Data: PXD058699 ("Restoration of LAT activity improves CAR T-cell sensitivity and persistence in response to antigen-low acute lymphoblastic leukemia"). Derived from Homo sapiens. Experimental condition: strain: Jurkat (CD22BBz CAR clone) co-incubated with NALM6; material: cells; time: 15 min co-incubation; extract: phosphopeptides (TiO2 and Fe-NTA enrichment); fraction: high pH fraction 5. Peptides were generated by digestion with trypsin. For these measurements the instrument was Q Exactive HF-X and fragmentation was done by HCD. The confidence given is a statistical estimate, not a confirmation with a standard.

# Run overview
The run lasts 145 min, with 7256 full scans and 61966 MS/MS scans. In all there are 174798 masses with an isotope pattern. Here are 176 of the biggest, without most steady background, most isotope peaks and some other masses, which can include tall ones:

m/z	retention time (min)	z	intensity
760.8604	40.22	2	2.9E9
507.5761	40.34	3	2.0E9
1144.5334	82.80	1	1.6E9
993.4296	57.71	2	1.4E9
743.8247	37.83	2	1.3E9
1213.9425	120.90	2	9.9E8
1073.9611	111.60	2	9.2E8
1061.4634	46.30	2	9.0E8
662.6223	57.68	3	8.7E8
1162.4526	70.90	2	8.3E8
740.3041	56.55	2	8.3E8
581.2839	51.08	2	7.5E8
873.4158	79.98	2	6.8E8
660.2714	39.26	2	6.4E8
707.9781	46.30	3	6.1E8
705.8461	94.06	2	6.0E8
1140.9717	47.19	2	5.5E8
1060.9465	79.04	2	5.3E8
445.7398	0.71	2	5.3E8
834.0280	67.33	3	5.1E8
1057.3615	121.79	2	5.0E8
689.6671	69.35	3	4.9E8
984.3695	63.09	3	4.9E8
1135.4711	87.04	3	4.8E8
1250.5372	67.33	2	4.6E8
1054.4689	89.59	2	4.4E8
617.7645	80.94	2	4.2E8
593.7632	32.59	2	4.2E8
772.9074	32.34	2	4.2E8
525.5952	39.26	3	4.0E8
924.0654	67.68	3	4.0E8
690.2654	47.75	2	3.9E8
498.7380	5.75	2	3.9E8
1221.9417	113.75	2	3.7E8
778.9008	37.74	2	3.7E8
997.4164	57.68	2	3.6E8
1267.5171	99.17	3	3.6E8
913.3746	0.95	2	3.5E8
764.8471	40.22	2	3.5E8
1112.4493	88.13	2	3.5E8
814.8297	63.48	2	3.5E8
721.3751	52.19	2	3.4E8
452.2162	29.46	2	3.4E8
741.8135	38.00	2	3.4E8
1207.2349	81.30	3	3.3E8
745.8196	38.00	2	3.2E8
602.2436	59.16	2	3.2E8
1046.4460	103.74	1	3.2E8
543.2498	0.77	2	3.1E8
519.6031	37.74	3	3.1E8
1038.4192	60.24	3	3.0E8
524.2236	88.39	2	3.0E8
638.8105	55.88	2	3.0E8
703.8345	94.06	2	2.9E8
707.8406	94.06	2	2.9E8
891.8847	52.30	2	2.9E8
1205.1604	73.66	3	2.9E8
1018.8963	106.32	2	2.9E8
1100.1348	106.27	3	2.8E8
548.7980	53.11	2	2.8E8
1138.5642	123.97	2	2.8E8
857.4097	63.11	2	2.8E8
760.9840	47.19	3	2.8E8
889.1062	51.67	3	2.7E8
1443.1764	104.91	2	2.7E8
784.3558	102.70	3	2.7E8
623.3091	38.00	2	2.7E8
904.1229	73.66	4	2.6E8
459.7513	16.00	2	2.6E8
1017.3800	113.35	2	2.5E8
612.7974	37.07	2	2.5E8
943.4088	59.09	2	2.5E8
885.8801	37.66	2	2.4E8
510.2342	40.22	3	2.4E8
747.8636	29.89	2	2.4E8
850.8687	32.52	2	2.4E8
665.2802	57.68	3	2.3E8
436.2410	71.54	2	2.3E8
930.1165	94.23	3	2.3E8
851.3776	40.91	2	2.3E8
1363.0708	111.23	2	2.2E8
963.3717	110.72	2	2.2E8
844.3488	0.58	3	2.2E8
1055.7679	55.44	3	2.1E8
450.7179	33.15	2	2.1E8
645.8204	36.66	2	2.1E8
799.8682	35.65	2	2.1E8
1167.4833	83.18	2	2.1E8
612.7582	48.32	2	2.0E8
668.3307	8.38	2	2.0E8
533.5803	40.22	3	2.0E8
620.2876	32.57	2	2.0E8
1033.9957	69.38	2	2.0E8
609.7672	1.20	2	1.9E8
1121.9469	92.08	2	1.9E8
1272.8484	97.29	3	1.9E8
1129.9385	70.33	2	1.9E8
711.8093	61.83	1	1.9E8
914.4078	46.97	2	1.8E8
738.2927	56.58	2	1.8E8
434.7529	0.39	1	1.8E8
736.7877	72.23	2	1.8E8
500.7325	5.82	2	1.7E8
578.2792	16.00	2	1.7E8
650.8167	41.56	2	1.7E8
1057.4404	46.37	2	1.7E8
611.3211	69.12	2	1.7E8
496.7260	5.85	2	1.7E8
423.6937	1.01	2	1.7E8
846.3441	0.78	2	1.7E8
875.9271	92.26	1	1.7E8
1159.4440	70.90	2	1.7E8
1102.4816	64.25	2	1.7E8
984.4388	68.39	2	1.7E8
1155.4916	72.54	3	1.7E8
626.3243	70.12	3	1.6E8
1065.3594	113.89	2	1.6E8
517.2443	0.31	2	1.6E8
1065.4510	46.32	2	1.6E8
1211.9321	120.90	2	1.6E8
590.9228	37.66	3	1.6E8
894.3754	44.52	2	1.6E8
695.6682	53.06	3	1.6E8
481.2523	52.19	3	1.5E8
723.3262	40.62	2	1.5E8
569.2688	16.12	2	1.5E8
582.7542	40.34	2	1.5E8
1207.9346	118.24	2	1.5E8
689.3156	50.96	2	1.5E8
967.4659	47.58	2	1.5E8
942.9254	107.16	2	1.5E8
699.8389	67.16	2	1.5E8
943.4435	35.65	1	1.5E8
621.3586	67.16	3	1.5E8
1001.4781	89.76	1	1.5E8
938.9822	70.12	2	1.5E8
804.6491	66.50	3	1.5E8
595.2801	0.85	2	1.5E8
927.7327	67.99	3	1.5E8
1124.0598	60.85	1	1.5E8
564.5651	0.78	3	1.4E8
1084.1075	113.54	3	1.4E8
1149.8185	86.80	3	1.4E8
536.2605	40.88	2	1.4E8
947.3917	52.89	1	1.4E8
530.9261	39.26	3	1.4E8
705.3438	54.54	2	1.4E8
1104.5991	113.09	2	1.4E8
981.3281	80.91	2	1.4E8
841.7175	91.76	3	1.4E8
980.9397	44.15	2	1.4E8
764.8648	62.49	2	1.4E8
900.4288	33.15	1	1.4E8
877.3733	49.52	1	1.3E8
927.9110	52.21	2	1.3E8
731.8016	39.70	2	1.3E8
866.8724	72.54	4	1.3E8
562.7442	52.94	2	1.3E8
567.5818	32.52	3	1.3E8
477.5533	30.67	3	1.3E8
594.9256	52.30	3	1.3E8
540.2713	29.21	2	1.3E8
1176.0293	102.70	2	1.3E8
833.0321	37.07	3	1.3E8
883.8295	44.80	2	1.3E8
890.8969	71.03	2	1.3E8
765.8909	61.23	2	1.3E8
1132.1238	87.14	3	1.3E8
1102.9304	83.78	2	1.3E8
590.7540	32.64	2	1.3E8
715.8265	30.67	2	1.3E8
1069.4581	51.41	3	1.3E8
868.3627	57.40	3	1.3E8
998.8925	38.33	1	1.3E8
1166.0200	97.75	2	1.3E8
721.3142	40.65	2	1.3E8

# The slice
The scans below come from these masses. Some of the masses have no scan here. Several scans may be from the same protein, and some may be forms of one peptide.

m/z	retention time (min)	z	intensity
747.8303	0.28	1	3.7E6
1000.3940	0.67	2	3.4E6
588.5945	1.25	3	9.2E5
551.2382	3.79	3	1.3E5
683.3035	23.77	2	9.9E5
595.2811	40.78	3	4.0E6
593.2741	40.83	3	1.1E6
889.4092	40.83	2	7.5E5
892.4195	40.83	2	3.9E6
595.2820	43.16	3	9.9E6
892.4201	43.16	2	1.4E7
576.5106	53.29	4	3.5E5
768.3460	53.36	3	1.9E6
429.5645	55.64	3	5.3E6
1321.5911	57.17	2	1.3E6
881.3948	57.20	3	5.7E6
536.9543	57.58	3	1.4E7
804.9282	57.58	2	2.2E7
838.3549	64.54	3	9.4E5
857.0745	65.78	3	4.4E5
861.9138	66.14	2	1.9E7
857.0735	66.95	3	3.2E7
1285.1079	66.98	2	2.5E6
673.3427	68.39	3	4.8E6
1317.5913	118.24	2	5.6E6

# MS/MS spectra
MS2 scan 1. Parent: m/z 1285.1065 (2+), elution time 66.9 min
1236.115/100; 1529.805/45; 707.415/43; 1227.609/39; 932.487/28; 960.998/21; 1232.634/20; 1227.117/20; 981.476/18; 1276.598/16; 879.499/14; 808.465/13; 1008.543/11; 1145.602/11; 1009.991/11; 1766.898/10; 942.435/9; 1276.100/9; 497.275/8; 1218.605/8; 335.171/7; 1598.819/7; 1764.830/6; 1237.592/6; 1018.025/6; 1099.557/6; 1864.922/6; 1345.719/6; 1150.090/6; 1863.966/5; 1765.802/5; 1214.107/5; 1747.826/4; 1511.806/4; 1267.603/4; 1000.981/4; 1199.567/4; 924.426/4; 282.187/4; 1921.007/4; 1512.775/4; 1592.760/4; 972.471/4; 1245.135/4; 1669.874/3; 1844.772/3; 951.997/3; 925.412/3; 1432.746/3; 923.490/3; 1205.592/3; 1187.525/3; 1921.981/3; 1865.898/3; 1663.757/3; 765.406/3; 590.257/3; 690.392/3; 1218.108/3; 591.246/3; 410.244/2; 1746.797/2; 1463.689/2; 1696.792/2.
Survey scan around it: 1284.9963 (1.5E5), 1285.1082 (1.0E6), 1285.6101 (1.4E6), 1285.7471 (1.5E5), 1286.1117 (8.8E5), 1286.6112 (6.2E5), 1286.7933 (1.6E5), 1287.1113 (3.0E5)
Interpreted peaks:
1236.115,prec-H3PO4²⁺
1529.805,y14
707.415,y6
932.487,y18-H3PO4²⁺
960.998,y19-H3PO4²⁺
1232.634,y11
981.476,y18²⁺
1276.598,prec-NH3²⁺
879.499,y8
808.465,y7
1008.543,y9
1145.602,y10
1009.991,y19²⁺
942.435,b10-H3PO4
1276.100,prec-H2O²⁺
497.275,y4
1598.819,y15-H3PO4
1764.830,b18-H3PO4
1018.025,y20-H3PO4²⁺
1099.557,y21-H3PO4²⁺
1345.719,y12
1863.966,y18-H3PO4
1511.806,y14-H2O
1000.981,y19-H2O²⁺
282.187,y2
1512.775,y14-NH3
972.471,y18-H2O²⁺
1669.874,y16-H3PO4
1844.772,b18-H2O
1432.746,y13
765.406,y14²⁺
590.257,b6-H2O
690.392,y6-NH3
591.246,b6-NH3
410.244,y3
1463.689,b15-H3PO4
1696.792,y15
Possible sequences:
1. TATYNGPPAS(+79.97)PSLSHEATPLSQTR(+6.02) (near certain)

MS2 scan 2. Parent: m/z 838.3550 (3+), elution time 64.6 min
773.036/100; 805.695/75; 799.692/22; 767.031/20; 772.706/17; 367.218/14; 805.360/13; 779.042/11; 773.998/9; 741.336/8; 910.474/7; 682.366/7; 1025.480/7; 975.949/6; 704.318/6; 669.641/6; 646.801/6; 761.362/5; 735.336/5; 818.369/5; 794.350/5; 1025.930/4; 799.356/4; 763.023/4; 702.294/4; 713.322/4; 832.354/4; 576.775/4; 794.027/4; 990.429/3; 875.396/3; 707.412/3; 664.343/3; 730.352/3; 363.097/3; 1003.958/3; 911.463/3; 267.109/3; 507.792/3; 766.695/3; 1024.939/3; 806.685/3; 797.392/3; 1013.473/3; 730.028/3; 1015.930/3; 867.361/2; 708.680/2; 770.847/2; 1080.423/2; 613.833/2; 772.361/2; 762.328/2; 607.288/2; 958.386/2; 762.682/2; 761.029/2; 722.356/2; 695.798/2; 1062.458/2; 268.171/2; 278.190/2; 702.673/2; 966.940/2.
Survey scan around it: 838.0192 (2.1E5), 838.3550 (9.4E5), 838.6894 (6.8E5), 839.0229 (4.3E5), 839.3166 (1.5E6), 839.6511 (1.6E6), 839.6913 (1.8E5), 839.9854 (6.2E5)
Interpreted peaks:
805.695,prec-H3PO4³⁺
367.218,y2
805.360,y13-H3PO4²⁺
910.474,y7
682.366,y5
1025.480,y8
704.318,y11-H2O²⁺
713.322,y11²⁺
832.354,prec-H2O³⁺
576.775,b11-H3PO4²⁺
990.429,b10-H3PO4
875.396,b9-H3PO4
664.343,y5-H2O
1024.939,b19-H3PO4²⁺
797.392,y6
867.361,b16-H3PO4²⁺
770.847,y12²⁺
762.328,y12-NH3²⁺
607.288,b5
695.798,b13-H3PO4²⁺
1062.458,y19-H3PO4²⁺
Possible sequences:
1. ER(+6.02)GEEAAGS(+79.97)DR(+6.02)AS(+79.97)DLDSVEWR(+6.02) (near certain)

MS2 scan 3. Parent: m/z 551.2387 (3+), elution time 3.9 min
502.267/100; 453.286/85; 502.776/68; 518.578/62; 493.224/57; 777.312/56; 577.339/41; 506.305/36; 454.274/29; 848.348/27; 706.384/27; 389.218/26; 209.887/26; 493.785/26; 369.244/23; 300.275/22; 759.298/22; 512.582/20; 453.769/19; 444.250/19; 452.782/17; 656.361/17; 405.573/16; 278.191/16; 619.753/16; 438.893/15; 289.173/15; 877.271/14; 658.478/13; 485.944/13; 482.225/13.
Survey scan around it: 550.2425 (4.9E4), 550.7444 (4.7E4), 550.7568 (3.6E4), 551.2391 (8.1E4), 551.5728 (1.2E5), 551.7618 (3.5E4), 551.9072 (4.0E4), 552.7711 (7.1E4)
Interpreted peaks:
518.578,prec-H3PO4³⁺
777.312,b7-H3PO4
577.339,y5
506.305,y4
848.348,b8-H3PO4
706.384,y6
389.218,y7²⁺
369.244,y3
289.173,y5²⁺
Possible sequences:
1. ER(+6.02)EDS(+79.97)GDAEAHAFK(+4.03) (very likely)

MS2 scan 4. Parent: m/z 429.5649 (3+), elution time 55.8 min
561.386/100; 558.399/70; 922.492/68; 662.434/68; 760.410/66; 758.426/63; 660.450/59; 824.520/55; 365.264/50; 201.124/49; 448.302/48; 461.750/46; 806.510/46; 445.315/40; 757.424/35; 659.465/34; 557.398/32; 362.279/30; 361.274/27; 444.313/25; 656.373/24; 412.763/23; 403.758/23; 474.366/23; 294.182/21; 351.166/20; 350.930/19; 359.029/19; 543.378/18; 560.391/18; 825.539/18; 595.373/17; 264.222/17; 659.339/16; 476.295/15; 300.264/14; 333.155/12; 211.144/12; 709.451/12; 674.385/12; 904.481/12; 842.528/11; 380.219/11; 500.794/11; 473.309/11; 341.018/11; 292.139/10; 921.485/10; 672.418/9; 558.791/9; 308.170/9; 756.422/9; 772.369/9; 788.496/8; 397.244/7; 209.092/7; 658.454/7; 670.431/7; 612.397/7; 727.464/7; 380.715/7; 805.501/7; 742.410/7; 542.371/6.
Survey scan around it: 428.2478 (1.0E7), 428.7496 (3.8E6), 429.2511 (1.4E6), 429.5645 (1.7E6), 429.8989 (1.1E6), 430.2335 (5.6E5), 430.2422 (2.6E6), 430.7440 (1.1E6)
Interpreted peaks:
561.386,y5
922.492,y8
824.520,y8-H3PO4
461.750,y8²⁺
412.763,y8-H3PO4²⁺
543.378,y5-H2O
264.222,y2
904.481,y8-H2O
292.139,internal GHP
558.791,y10²⁺
308.170,internal LGH
727.464,y7-H3PO4
Possible sequences:
1. GLGHPPS(+79.97)SPLLK(+4.03) (likely)
2. GLGHPPSS(+79.97)PLLK(+4.03) (long shot)

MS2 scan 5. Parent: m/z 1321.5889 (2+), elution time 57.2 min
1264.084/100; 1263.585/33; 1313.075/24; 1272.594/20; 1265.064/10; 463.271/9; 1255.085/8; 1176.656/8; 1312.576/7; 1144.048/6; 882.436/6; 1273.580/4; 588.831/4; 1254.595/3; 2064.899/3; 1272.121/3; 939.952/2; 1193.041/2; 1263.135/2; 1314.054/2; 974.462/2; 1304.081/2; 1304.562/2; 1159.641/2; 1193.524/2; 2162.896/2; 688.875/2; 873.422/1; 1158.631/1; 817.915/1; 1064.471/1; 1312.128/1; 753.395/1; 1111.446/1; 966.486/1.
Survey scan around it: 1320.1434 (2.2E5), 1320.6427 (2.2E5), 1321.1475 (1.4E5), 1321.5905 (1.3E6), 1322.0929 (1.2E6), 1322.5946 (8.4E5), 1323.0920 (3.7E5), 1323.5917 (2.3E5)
Interpreted peaks:
1313.075,prec-NH3²⁺
1272.594,prec-H3PO4²⁺
463.271,y4
1176.656,y10
1312.576,prec-H2O²⁺
1144.048,y20-H3PO4²⁺
882.436,y15²⁺
939.952,y16²⁺
1193.041,y20²⁺
974.462,y17-H3PO4²⁺
2162.896,b18-NH3
688.875,y12²⁺
817.915,y14²⁺
753.395,y13²⁺
Possible sequences:
1. QEPIES(+79.97)DEEEAEPPR(+6.02)EVEPGQR(+6.02) (very likely)

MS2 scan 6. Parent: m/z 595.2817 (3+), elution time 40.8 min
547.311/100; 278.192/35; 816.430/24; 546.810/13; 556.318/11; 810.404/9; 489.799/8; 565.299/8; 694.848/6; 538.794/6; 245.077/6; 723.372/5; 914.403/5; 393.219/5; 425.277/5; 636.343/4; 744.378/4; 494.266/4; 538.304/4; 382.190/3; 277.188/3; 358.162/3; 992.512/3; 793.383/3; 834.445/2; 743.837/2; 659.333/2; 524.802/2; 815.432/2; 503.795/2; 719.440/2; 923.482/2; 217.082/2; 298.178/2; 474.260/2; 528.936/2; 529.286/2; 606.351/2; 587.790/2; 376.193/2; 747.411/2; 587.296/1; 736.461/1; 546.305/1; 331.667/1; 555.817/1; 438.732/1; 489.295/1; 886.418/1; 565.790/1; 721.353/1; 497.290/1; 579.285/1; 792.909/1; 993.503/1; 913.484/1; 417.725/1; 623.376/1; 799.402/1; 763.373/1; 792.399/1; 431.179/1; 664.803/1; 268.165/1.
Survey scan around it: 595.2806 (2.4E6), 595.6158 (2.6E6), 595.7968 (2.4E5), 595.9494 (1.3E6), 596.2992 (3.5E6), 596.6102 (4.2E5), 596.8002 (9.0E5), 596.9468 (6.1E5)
Interpreted peaks:
810.404,y8
565.299,y5
694.848,y14-H3PO4²⁺
723.372,y7
393.219,y3
636.343,y6
744.378,y15-H3PO4²⁺
494.266,y4
382.190,b8-H3PO4²⁺
992.512,y10-H3PO4
743.837,y14²⁺
659.333,y13-H3PO4²⁺
923.482,y9
298.178,b3
376.193,y3-NH3
438.732,b9-H3PO4²⁺
792.909,y16-H3PO4²⁺
763.373,b8-H3PO4
792.399,y8-H2O
431.179,b8²⁺
664.803,y12²⁺
268.165,internal PVA
Possible sequences:
1. TPVASTHS(+79.97)ISSAATPDR(+6.02) (toss-up)
2. TPVAST(+79.97)HSISSAATPDR(+6.02) (long shot)
3. TPVAS(+79.97)THSISSAATPDR(+6.02) (long shot)

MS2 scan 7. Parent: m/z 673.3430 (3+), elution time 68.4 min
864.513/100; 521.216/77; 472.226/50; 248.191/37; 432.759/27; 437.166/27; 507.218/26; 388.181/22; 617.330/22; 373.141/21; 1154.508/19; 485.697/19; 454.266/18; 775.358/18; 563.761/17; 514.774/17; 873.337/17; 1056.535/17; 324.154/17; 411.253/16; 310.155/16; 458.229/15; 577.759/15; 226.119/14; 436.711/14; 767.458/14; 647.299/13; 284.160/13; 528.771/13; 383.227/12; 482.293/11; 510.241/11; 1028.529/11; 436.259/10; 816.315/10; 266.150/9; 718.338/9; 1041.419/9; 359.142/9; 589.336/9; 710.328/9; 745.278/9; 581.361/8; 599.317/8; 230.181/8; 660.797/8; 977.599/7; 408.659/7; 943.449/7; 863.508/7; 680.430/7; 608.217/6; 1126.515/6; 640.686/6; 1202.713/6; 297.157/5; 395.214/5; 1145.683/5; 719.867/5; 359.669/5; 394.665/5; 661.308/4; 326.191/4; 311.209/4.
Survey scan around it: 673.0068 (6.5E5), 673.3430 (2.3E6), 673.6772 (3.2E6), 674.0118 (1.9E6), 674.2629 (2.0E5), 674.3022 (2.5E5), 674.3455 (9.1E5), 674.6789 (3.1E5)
Interpreted peaks:
864.513,y8
521.216,b9²⁺
472.226,b9-H3PO4²⁺
248.191,y2
432.759,y8²⁺
437.166,b7²⁺
388.181,b7-H3PO4²⁺
617.330,internal PSVVAY
373.141,b5²⁺
1154.508,b10
485.697,b8²⁺
454.266,internal PSVVA
775.358,b7-H3PO4
873.337,b7
1056.535,b10-H3PO4
324.154,b5-H3PO4²⁺
411.253,y3
577.759,b10²⁺
226.119,internal AGP
436.711,b8-H3PO4²⁺
767.458,y7
647.299,b5-H3PO4
284.160,internal PSV
528.771,b10-H3PO4²⁺
383.227,internal PSVV
482.293,y4
510.241,b4-H3PO4
816.315,b6
266.150,internal PSV-H2O
718.338,b6-H3PO4
1041.419,b9
710.328,b13-H2O²⁺
745.278,b5
581.361,y5
230.181,y2-H2O
660.797,b12-H2O²⁺
977.599,y9
408.659,b6²⁺
943.449,b9-H3PO4
680.430,y6
608.217,b4
1126.515,a10
640.686,prec-H3PO4³⁺
1202.713,y12
297.157,internal AGPA
395.214,b3-H3PO4
1145.683,y11
359.669,b6-H3PO4²⁺
326.191,b2
Possible sequences:
1. R(+6.02)YS(+79.97)DHAGPAIPSVVAYPK(+4.03) (near certain)

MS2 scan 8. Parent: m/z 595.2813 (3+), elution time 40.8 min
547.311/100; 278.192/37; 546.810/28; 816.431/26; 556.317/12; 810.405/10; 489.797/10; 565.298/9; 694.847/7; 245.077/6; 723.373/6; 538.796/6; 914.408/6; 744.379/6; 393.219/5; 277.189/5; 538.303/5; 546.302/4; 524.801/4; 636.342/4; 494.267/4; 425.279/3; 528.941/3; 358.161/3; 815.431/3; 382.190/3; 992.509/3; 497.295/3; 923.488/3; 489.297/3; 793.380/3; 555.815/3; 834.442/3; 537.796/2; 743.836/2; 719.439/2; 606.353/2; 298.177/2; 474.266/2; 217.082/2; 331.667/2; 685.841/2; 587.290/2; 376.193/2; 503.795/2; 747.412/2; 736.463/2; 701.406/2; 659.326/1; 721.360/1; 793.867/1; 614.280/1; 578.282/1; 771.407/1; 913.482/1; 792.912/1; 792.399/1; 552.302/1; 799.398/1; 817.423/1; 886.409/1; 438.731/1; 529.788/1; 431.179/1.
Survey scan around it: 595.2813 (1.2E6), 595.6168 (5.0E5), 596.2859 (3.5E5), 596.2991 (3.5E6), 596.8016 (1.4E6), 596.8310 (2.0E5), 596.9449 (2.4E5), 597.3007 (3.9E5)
Interpreted peaks:
810.405,y8
565.298,y5
694.847,y14-H3PO4²⁺
723.373,y7
744.379,y15-H3PO4²⁺
393.219,y3
636.342,y6
494.267,y4
382.190,b8-H3PO4²⁺
992.509,y10-H3PO4
923.488,y9
743.836,y14²⁺
298.177,b3
376.193,y3-NH3
659.326,y13-H3PO4²⁺
614.280,y11²⁺
792.912,y16-H3PO4²⁺
792.399,y8-H2O
438.731,b9-H3PO4²⁺
431.179,b8²⁺
Possible sequences:
1. TPVASTHS(+79.97)ISSAATPDR(+6.02) (very likely)
2. TPVAS(+79.97)THSISSAATPDR(+6.02) (long shot)

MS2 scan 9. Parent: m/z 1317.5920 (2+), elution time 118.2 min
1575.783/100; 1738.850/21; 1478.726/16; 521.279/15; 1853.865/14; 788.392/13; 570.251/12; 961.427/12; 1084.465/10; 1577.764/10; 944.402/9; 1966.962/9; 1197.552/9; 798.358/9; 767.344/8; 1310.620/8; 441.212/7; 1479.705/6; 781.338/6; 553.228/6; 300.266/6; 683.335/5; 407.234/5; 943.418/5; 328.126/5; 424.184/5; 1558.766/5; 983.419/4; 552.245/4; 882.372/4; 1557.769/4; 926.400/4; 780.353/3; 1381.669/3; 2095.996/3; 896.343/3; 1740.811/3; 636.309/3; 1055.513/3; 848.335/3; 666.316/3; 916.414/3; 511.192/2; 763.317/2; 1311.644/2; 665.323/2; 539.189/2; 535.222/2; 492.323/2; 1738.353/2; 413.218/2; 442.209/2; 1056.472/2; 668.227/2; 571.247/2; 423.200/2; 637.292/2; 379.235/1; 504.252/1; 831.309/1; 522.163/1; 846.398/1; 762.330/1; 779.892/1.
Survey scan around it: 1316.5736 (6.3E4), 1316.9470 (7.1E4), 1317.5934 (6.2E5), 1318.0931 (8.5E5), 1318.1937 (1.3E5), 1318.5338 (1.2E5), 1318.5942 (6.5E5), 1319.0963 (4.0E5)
Interpreted peaks:
1575.783,y14
1738.850,y15
1478.726,y13
521.279,y4
1853.865,y16
788.392,y14²⁺
570.251,b6-H3PO4
961.427,b9-H3PO4
1084.465,y9
1966.962,y17
1197.552,y10
798.358,b8-H3PO4
767.344,y6
1310.620,y11
441.212,b5-H3PO4
683.335,b7-H3PO4
407.234,y3
328.126,b4-H3PO4
1558.766,y14-NH3
983.419,y8
882.372,y7
1557.769,y14-H2O
1381.669,y12
2095.996,y18
896.343,b8
636.309,y5
511.192,a5
539.189,b5
668.227,b6
379.235,internal PPAL
504.252,y4-NH3
522.163,b5-NH3
779.892,y14-NH3²⁺
Possible sequences:
1. SGS(+79.97)NLELDYPPALLTTDMDNPER(+6.02) (toss-up)
2. S(+79.97)GSNLELDYPPALLTTDMDNPER(+6.02) (toss-up)

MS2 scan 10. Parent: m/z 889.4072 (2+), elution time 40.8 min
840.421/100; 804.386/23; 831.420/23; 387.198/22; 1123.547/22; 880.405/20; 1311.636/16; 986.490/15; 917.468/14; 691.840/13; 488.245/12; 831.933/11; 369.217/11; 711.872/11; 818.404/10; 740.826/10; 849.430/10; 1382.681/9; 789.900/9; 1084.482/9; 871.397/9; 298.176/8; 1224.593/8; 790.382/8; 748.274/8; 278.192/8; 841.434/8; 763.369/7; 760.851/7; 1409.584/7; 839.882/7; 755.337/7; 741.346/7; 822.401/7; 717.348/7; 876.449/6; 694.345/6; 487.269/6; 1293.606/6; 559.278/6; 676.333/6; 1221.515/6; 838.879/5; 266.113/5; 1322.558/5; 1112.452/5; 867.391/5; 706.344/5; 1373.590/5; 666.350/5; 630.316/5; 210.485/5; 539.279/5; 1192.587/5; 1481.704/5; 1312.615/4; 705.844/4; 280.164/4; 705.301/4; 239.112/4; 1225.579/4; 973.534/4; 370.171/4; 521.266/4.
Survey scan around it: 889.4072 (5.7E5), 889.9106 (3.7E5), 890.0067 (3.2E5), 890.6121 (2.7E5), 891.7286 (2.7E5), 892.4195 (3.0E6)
Compared with scan 8, the neutral mass is about 6.02 Da lighter. Shared peaks include scan 8's b3. Moved by the same mass: that scan's y3 to 387.198, y4 to 488.245, y5 to 559.278, y6 to 630.316, y7 to 717.348.
Interpreted peaks:
840.421,prec-H3PO4²⁺
804.386,y8
387.198,y3
1123.547,y11-H3PO4
880.405,prec-H2O²⁺
1311.636,y13-H3PO4
986.490,y10-H3PO4
917.468,y9
691.840,y14-H3PO4²⁺
488.245,y4
369.217,b4
740.826,y14²⁺
1382.681,y14-H3PO4
789.900,y16-H3PO4²⁺
1084.482,y10
298.176,b3
1224.593,y12-H3PO4
763.369,b8-H3PO4
1409.584,y13
717.348,y7
876.449,b9-H3PO4
694.345,b7
559.278,y5
676.333,b7-H2O
1221.515,y11
838.879,y16²⁺
1322.558,y12
1373.590,b14-H2O
666.350,a7
630.316,y6
539.279,b6-H2O
1192.587,b13-H3PO4
1481.704,y15-H3PO4
280.164,b3-H2O
705.301,y13²⁺
239.112,internal TH
370.171,y3-NH3
Possible sequences:
1. TPVASTHS(+79.97)ISSAATPDR (near certain)

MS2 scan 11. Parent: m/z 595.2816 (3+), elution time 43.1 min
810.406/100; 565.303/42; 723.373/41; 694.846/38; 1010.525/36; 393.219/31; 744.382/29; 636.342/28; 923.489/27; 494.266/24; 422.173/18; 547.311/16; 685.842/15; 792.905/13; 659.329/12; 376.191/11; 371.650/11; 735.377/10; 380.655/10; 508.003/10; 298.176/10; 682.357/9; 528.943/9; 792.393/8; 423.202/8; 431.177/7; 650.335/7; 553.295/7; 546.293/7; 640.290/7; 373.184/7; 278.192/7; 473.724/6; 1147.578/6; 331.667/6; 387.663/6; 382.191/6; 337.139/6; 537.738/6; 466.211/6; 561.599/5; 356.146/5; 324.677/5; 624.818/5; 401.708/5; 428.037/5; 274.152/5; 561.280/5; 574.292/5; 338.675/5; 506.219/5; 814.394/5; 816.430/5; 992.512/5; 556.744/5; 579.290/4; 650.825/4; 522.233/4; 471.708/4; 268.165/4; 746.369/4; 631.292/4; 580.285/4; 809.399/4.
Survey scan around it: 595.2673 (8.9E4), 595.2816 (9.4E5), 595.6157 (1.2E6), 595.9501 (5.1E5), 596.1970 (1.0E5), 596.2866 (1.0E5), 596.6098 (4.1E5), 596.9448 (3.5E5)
Same precursor as scan 8, but 2 min later. A modification may sit on another residue here, which would move the fragments between the two sites. Recurring here: scan 8's b8²⁺, y3, y4, y5, y6, y7, y8 and y9.
Interpreted peaks:
810.406,y8
565.303,y5
723.373,y7
694.846,y14-H3PO4²⁺
1010.525,y10
393.219,y3
744.382,y15-H3PO4²⁺
636.342,y6
923.489,y9
494.266,y4
422.173,b8-H2O²⁺
792.905,y16-H3PO4²⁺
659.329,y13-H3PO4²⁺
376.191,y3-NH3
298.176,b3
792.393,y8-H2O
431.177,b8²⁺
1147.578,y11
387.663,b7²⁺
382.191,b8-H3PO4²⁺
561.599,y16³⁺
624.818,y12²⁺
274.152,y5-H2O²⁺
561.280,b12-H3PO4²⁺
574.292,y11²⁺
338.675,b7-H3PO4²⁺
992.512,y10-H2O
522.233,b10-H2O²⁺
268.165,internal PVA
Possible sequences:
1. TPVAS(+79.97)THSISSAATPDR(+6.02) (very likely)

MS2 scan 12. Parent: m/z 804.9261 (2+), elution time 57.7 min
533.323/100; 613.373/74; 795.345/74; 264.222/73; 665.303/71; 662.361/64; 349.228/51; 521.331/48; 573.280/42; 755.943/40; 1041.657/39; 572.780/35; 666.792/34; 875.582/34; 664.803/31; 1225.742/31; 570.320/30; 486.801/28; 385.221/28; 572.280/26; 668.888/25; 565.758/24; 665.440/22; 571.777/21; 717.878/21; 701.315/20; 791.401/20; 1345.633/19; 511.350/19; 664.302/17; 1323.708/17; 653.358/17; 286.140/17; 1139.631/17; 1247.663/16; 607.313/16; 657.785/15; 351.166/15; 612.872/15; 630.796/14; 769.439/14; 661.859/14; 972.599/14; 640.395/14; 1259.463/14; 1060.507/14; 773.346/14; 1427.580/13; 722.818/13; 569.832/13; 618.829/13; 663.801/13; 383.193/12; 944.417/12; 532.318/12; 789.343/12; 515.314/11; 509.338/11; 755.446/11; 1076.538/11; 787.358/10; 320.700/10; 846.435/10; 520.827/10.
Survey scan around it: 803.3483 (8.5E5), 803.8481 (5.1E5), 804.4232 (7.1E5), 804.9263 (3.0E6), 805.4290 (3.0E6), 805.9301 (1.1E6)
Interpreted peaks:
533.323,y5
613.373,y12-H3PO4²⁺
264.222,y2
662.361,y12²⁺
521.331,y10-H3PO4²⁺
755.943,prec-H3PO4²⁺
1041.657,y10-H3PO4
875.582,y8
664.803,b13-NH3²⁺
1225.742,y12-H3PO4
570.320,y10²⁺
665.440,y6
717.878,y13-H2O²⁺
1345.633,b13
1323.708,y12
653.358,y12-H2O²⁺
286.140,b3
1139.631,y10
1247.663,b13-H3PO4
607.313,internal PS(+79.97)PIK(+4.03)
383.193,b4
944.417,b9
515.314,y5-H2O
1076.538,b10
846.435,b9-H3PO4
Possible sequences:
1. GVEPSPS(+79.97)PIK(+4.03)PGDIK(+4.03) (near certain)

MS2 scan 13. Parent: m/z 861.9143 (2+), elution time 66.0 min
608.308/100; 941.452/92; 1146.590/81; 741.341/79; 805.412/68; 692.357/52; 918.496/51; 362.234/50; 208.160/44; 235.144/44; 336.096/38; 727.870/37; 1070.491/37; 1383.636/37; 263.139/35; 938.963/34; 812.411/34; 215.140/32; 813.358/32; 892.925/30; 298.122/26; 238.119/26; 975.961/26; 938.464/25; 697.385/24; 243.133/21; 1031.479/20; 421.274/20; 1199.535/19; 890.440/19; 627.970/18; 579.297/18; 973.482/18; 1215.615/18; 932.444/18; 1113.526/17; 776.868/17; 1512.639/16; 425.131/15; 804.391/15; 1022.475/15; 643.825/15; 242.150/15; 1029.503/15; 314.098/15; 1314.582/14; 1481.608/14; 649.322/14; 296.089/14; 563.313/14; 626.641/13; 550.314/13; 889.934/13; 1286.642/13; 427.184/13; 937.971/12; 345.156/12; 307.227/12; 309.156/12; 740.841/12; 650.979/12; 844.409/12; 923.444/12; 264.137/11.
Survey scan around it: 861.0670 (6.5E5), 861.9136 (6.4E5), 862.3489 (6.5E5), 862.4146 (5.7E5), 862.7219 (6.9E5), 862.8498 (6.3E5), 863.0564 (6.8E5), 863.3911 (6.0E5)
Interpreted peaks:
608.308,y12-H3PO4²⁺
1146.590,y11
741.341,y14²⁺
805.412,y8
692.357,y14-H3PO4²⁺
918.496,y9
362.234,y3
336.096,internal PAS(+79.97)
727.870,y15-H3PO4²⁺
1215.615,y12-H3PO4
776.868,y15²⁺
643.825,y13-H3PO4²⁺
242.150,b3
563.313,y5
1286.642,y13-H3PO4
Possible sequences:
1. GIAPAS(+79.97)PMLGNASNPNK(+4.03) (near certain)

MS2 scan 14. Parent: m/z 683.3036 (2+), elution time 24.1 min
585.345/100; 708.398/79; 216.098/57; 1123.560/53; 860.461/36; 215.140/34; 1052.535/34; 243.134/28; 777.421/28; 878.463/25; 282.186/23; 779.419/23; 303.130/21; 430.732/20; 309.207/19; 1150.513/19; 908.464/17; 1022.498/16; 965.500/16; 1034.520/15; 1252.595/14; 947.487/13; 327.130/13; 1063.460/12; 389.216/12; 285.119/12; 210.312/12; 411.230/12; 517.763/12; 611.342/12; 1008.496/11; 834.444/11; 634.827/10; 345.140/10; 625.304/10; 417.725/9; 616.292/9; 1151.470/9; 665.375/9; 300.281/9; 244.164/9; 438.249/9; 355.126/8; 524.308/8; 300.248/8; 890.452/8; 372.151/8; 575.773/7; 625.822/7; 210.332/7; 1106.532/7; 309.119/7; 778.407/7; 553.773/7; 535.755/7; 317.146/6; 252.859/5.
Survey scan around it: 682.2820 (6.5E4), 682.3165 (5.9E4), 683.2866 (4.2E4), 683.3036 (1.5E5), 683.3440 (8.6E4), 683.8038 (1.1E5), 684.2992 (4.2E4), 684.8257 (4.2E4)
Interpreted peaks:
708.398,y6
216.098,b2
1052.535,y10-H3PO4
777.421,y7-H3PO4
878.463,y8-H3PO4
282.186,y2
303.130,b3
1150.513,y10
965.500,y9-H3PO4
1063.460,y9
389.216,y7-H3PO4²⁺
285.119,b3-H2O
411.230,y3
611.342,y5
524.308,y4
372.151,b4-H2O
Possible sequences:
1. TNSSTS(+79.97)PSLETR(+6.02) (near certain)

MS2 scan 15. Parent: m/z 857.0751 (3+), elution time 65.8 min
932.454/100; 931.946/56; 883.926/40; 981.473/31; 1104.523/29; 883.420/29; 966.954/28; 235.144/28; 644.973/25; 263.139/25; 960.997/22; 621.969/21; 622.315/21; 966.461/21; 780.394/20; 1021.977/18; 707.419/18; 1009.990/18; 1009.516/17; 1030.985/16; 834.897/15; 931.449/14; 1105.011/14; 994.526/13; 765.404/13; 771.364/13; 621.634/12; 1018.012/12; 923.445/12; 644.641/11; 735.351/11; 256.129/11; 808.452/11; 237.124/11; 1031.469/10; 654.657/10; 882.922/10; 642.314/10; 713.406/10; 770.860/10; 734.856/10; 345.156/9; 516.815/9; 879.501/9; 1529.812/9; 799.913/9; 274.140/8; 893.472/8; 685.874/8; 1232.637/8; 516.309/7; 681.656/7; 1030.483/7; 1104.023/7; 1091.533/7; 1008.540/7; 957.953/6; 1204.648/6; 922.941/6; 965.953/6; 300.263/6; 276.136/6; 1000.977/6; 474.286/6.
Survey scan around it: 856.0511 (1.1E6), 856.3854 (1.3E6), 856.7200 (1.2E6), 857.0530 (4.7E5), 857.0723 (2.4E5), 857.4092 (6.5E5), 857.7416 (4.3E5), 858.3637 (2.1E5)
The same neutral mass as scan 1, in a different charge state. The peaks in common include that scan's y7, y8, y9, y11, y14, y14²⁺, y18²⁺ and y19²⁺.
Interpreted peaks:
981.473,y18²⁺
960.997,y19-H3PO4²⁺
707.419,y6
1009.990,y19²⁺
931.449,b19-H3PO4²⁺
765.404,y14²⁺
1018.012,y20-H3PO4²⁺
256.129,b3-H2O
808.452,y7
882.922,b18-H3PO4²⁺
879.501,y8
1529.812,y14
799.913,y15-H3PO4²⁺
274.140,b3
1232.637,y11
1008.540,y9
1000.977,y19-H2O²⁺
Possible sequences:
1. TATYNGPPAS(+79.97)PSLSHEATPLSQTR(+6.02) (near certain)

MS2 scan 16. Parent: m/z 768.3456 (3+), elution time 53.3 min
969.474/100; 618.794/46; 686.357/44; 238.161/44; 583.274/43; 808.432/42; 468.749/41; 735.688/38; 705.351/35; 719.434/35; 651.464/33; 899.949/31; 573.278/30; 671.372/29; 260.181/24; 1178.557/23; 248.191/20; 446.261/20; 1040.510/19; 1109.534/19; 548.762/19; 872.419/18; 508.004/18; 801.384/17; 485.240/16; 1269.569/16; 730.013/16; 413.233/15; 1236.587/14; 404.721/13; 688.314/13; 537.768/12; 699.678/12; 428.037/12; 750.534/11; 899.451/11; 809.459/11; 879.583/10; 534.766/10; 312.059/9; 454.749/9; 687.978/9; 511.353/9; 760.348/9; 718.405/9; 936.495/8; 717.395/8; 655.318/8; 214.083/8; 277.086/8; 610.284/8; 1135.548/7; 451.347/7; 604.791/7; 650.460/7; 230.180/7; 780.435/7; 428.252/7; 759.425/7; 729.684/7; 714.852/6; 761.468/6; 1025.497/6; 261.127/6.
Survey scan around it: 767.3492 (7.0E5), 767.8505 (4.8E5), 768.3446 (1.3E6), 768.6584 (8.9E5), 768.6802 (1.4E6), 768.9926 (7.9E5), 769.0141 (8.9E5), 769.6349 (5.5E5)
Interpreted peaks:
969.474,y9
618.794,b10-H3PO4²⁺
686.357,y6
238.161,y2
583.274,b9-H3PO4²⁺
808.432,b6
468.749,b7²⁺
735.688,prec-H3PO4³⁺
573.278,y5
671.372,b5
260.181,b2
446.261,b3
1040.510,y10
1109.534,y11-H3PO4
548.762,b8²⁺
872.419,y8
801.384,y7
485.240,y9²⁺
1269.569,y12-H3PO4
1236.587,b10-H3PO4
404.721,b6²⁺
760.348,b13-H3PO4²⁺
936.495,b7
780.435,a6
428.252,b3-H2O
Possible sequences:
1. R(+6.02)PWPQHQC(+57.02)S(+79.97)APADLGYDGR(+6.02) (near certain)

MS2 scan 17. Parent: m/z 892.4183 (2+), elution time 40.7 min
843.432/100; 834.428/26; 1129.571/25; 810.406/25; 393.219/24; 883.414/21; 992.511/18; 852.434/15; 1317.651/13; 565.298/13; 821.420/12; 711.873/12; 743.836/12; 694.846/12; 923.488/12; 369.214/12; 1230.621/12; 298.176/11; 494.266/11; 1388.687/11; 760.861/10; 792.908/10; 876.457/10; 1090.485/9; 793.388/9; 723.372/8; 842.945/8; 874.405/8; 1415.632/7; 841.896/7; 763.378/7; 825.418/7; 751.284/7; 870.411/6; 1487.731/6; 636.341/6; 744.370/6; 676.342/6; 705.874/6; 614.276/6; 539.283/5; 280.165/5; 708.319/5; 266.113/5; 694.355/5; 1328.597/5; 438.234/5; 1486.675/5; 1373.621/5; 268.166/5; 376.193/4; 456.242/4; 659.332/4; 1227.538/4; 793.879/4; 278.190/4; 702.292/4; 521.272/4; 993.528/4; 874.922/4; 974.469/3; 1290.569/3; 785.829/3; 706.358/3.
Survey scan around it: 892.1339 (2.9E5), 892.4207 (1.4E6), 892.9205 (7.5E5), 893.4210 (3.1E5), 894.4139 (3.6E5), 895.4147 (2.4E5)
Same neutral mass as scan 8, in a different charge state and at about the same time. The peaks in common include that scan's y4, y5, y6, y7, y8, y9, y11²⁺ and y14²⁺.
Interpreted peaks:
843.432,prec-H3PO4²⁺
1129.571,y11-H3PO4
810.406,y8
393.219,y3
883.414,prec-H2O²⁺
992.511,y10-H3PO4
1317.651,y13-H3PO4
565.298,y5
743.836,y14²⁺
694.846,y14-H3PO4²⁺
923.488,y9
369.214,b4
1230.621,y12-H3PO4
298.176,b3
494.266,y4
1388.687,y14-H3PO4
792.908,y16-H3PO4²⁺
876.457,b9-H3PO4
1090.485,y10
793.388,y8-NH3
723.372,y7
1415.632,y13
841.896,y16²⁺
763.378,b8-H3PO4
636.341,y6
676.342,b7-H2O
614.276,y11²⁺
539.283,b6-H2O
280.165,b3-H2O
708.319,y13²⁺
694.355,b7
1328.597,y12
438.234,b5-H2O
1486.675,y14
1373.621,b14-H2O
268.166,internal PVA
376.193,y3-NH3
456.242,b5
659.332,y13-H3PO4²⁺
1227.538,y11
1290.569,b13
Possible sequences:
1. TPVASTHS(+79.97)ISSAATPDR(+6.02) (near certain)

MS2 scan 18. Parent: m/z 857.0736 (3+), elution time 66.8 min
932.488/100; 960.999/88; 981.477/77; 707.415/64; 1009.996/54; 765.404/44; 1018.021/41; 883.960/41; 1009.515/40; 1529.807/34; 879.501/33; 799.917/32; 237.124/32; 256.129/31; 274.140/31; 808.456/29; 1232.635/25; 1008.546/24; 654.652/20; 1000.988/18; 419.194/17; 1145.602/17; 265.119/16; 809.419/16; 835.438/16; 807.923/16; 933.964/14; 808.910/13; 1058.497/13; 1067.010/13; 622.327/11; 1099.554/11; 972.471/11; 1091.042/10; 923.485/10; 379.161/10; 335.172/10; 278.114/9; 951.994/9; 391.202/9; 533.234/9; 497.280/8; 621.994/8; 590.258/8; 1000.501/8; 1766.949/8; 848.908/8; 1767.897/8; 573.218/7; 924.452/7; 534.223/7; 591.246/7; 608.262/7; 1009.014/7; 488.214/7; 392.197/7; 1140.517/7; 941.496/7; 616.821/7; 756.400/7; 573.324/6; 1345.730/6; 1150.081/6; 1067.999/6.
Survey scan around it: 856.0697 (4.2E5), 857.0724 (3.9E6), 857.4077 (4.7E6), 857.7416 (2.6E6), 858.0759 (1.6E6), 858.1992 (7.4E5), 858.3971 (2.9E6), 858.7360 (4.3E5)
Same neutral mass as scan 1, in a different charge state and at about the same time. Recurring here: scan 1's y9, y10, y11, y12, y14, y14²⁺, y18²⁺ and y19²⁺.
Interpreted peaks:
932.488,y18-H3PO4²⁺
960.999,y19-H3PO4²⁺
981.477,y18²⁺
707.415,y6
1009.996,y19²⁺
765.404,y14²⁺
1018.021,y20-H3PO4²⁺
883.960,y17-H3PO4²⁺
1529.807,y14
879.501,y8
799.917,y15-H3PO4²⁺
237.124,internal TY-CO
256.129,b3-H2O
274.140,b3
808.456,y7
1232.635,y11
1008.546,y9
1000.988,y19-H2O²⁺
419.194,b4-H2O
1145.602,y10
265.119,internal TY
835.438,y16-H3PO4²⁺
1058.497,y20-NH3²⁺
1067.010,y20²⁺
1099.554,y21-H3PO4²⁺
972.471,y18-H2O²⁺
379.161,internal TYN
278.114,internal YN
533.234,b5-H2O
497.280,y4
590.258,b6-H2O
848.908,y15²⁺
534.223,b5-NH3
591.246,b6-NH3
608.262,b6
616.821,y11²⁺
756.400,y14-H2O²⁺
1345.730,y12
1150.081,y22-H3PO4²⁺
Possible sequences:
1. TATYNGPPAS(+79.97)PSLSHEATPLSQTR(+6.02) (near certain)

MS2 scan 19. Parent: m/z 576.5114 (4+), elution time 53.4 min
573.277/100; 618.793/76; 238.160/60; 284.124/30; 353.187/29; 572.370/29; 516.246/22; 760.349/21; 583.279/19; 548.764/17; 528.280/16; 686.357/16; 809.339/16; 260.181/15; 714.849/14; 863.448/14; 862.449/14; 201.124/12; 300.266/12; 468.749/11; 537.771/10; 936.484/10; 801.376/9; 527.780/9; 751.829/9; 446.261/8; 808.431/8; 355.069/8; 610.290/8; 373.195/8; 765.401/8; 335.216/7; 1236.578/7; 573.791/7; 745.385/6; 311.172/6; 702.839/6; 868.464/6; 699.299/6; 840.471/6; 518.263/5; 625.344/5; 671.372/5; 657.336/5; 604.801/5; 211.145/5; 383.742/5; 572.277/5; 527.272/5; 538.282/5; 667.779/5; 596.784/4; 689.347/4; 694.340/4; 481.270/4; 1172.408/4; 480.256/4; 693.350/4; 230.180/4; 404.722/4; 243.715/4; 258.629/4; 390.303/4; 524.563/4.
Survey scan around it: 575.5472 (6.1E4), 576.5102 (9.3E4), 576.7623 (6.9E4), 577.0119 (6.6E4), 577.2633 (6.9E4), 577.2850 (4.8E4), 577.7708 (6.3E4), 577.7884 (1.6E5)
The same neutral mass as scan 16, in a different charge state and at about the same time. Recurring here: scan 16's b6²⁺, b7, b7²⁺, b8²⁺, y2, y5, y6 and y7.
Interpreted peaks:
573.277,y5
618.793,b10-H3PO4²⁺
238.160,y2
284.124,internal PAD
353.187,y3
516.246,y4
760.349,b13-H3PO4²⁺
583.279,b9-H3PO4²⁺
548.764,b8²⁺
686.357,y6
809.339,b13²⁺
260.181,b2
468.749,b7²⁺
936.484,b7
801.376,y7
751.829,b12²⁺
446.261,b3
808.431,b6
1236.578,b10-H3PO4
702.839,b12-H3PO4²⁺
671.372,b5
667.779,b10²⁺
404.722,b6²⁺
258.629,y4²⁺
Possible sequences:
1. R(+6.02)PWPQHQC(+57.02)S(+79.97)APADLGYDGR(+6.02) (near certain)

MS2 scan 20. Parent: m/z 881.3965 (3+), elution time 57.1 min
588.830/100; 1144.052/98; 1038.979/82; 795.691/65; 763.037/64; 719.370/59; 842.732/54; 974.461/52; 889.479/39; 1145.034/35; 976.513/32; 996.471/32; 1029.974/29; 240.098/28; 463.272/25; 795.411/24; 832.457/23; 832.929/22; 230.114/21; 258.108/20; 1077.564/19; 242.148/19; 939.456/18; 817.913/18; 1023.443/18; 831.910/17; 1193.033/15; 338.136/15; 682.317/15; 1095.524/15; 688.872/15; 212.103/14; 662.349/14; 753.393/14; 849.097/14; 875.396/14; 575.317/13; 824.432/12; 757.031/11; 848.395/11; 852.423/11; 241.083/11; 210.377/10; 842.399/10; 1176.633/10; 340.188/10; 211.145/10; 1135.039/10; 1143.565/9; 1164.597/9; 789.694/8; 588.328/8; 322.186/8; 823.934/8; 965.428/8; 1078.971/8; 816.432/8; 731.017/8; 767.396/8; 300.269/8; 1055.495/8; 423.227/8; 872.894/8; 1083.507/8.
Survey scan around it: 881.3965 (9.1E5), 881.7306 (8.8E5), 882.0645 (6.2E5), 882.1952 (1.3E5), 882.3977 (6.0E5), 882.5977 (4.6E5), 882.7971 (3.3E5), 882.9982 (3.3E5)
Same neutral mass as scan 5, in a different charge state and at about the same time. Recurring here: scan 5's y4, y12²⁺, y13²⁺, y14²⁺ and y20²⁺.
Interpreted peaks:
588.830,y10²⁺
1144.052,y20-H3PO4²⁺
1038.979,y18-H3PO4²⁺
795.691,y20³⁺
974.461,y17-H3PO4²⁺
240.098,b2-H2O
463.272,y4
230.114,a2
258.108,b2
817.913,y14²⁺
1023.443,y17²⁺
1193.033,y20²⁺
338.136,b3-NH3
1095.524,y19-H3PO4²⁺
688.872,y12²⁺
753.393,y13²⁺
875.396,prec-H2O³⁺
241.083,b2-NH3
340.188,internal EPI
211.145,internal PI
1078.971,y18-H2O²⁺
Possible sequences:
1. QEPIES(+79.97)DEEEAEPPR(+6.02)EVEPGQR(+6.02) (very likely)

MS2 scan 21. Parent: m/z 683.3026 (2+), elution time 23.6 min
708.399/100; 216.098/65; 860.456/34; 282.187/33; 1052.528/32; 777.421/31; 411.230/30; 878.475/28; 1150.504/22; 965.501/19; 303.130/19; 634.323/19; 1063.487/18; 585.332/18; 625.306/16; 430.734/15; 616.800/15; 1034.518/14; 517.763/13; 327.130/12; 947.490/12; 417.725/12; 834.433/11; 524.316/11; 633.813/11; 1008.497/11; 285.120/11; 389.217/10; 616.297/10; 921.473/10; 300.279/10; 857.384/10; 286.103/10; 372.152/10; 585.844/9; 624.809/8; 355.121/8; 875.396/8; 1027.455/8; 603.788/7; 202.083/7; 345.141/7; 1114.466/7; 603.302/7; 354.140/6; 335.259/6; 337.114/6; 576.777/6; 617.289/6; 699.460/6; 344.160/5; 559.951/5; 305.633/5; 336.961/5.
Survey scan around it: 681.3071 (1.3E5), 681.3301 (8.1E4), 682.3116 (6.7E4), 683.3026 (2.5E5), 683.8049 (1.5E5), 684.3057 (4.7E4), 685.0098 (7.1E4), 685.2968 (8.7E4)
The same precursor as scan 14. The peaks in common include that scan's b2, b3, y2, y3, y4, y6 and y10.
Interpreted peaks:
708.399,y6
216.098,b2
282.187,y2
1052.528,y10-H3PO4
777.421,y7-H3PO4
411.230,y3
878.475,y8-H3PO4
1150.504,y10
965.501,y9-H3PO4
303.130,b3
524.316,y4
285.120,b3-H2O
389.217,y7-H3PO4²⁺
286.103,b3-NH3
372.152,b4-H2O
875.396,y7
202.083,internal NS
Possible sequences:
1. TNSSTS(+79.97)PSLETR(+6.02) (near certain)

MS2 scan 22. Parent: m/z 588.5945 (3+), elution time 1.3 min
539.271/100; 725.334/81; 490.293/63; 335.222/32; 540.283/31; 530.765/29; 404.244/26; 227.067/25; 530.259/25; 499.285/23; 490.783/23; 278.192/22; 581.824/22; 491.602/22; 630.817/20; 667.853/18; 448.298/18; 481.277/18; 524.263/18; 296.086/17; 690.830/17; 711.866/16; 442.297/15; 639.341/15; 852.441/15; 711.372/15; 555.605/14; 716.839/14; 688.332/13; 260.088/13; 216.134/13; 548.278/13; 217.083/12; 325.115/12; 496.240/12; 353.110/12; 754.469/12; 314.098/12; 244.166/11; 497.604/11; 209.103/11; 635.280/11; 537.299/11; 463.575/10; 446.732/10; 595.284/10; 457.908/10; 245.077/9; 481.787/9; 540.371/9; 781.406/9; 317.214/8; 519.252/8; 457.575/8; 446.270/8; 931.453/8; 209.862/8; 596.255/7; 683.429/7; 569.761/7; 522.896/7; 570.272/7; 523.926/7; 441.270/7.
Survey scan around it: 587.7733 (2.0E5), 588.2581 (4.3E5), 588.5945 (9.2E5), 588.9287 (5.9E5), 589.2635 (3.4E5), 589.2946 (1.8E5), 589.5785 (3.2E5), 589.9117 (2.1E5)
Interpreted peaks:
335.222,y3
530.765,y9²⁺
404.244,y4-H3PO4
227.067,b2-H2O
581.824,y11-H3PO4²⁺
630.817,y11²⁺
667.853,y13-H3PO4²⁺
639.341,y12-H3PO4²⁺
852.441,y7
711.372,y14-H3PO4²⁺
716.839,y13²⁺
688.332,y12²⁺
260.088,internal DSG
217.083,a2
754.469,y7-H3PO4
314.098,b3-H2O
245.077,b2
481.787,y9-H3PO4²⁺
781.406,y6
317.214,y3-H2O
446.270,y8-H3PO4²⁺
683.429,y6-H3PO4
Possible sequences:
1. EDSGDAEAHAFK(+4.03)S(+79.97)PSK(+4.03) (near certain)

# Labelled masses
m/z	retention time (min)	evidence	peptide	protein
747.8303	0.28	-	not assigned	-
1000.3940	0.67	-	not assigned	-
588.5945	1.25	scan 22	EDSGDAEAHAFK(+4.03)S(+79.97)PSK(+4.03)	BRD7
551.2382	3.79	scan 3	ER(+6.02)EDS(+79.97)GDAEAHAFK(+4.03)	BRD7
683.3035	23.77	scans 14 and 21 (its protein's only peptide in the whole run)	TNSSTS(+79.97)PSLETR(+6.02)	APC2 (rests on one peptide)
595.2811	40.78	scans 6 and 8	TPVASTHS(+79.97)ISSAATPDR(+6.02) (site uncertain)	MARK3
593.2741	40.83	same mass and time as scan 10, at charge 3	TPVASTHS(+79.97)ISSAATPDR	MARK3
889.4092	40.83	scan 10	TPVASTHS(+79.97)ISSAATPDR	MARK3
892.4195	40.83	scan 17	TPVASTHS(+79.97)ISSAATPDR(+6.02)	MARK3
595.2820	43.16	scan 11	TPVAS(+79.97)THSISSAATPDR(+6.02)	MARK3
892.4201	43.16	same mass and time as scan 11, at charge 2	TPVAS(+79.97)THSISSAATPDR(+6.02)	MARK3
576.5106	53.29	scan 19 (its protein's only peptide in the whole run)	R(+6.02)PWPQHQC(+57.02)S(+79.97)APADLGYDGR(+6.02)	PPM1E (rests on one peptide)
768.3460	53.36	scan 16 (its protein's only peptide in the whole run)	R(+6.02)PWPQHQC(+57.02)S(+79.97)APADLGYDGR(+6.02)	PPM1E (rests on one peptide)
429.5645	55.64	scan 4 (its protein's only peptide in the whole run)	GLGHPPS(+79.97)SPLLK(+4.03) (site uncertain)	WIZ (rests on one peptide)
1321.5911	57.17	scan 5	QEPIES(+79.97)DEEEAEPPR(+6.02)EVEPGQR(+6.02)	HDAC4
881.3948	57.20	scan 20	QEPIES(+79.97)DEEEAEPPR(+6.02)EVEPGQR(+6.02)	HDAC4
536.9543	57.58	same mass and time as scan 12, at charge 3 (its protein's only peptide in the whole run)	GVEPSPS(+79.97)PIK(+4.03)PGDIK(+4.03)	UFD1 (rests on one peptide)
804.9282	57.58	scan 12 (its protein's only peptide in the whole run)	GVEPSPS(+79.97)PIK(+4.03)PGDIK(+4.03)	UFD1 (rests on one peptide)
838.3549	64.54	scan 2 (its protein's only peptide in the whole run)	ER(+6.02)GEEAAGS(+79.97)DR(+6.02)AS(+79.97)DLDSVEWR(+6.02)	APC2 (rests on one peptide)
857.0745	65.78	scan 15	TATYNGPPAS(+79.97)PSLSHEATPLSQTR(+6.02)	MARK3
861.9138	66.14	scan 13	GIAPAS(+79.97)PMLGNASNPNK(+4.03)	MARK3
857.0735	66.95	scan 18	TATYNGPPAS(+79.97)PSLSHEATPLSQTR(+6.02)	MARK3
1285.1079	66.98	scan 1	TATYNGPPAS(+79.97)PSLSHEATPLSQTR(+6.02)	MARK3
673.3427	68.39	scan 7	R(+6.02)YS(+79.97)DHAGPAIPSVVAYPK(+4.03)	MARK3
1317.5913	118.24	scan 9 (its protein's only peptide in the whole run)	SGS(+79.97)NLELDYPPALLTTDMDNPER(+6.02) (site uncertain)	LMTK2 (rests on one peptide)

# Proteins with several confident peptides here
- Scans 1, 6, 7, 8, 10, 11, 13, 15, 17 and 18: 4 peptides of MAP/microtubule affinity-regulating kinase 3 (MARK3, P27448). These scans cover residues 417-434, 464-480, 536-552 and 574-597 of its 753 residues.
- Scans 2, 14 and 21: 2 peptides of Adenomatous polyposis coli protein 2 (APC2, O95996). These scans cover residues 1667-1687 and 2201-2212 of its 2303 residues.
- Scans 3 and 22: 2 peptides of Bromodomain-containing protein 7 (BRD7, Q9NPI1). These scans cover residues 275-292 of its 651 residues.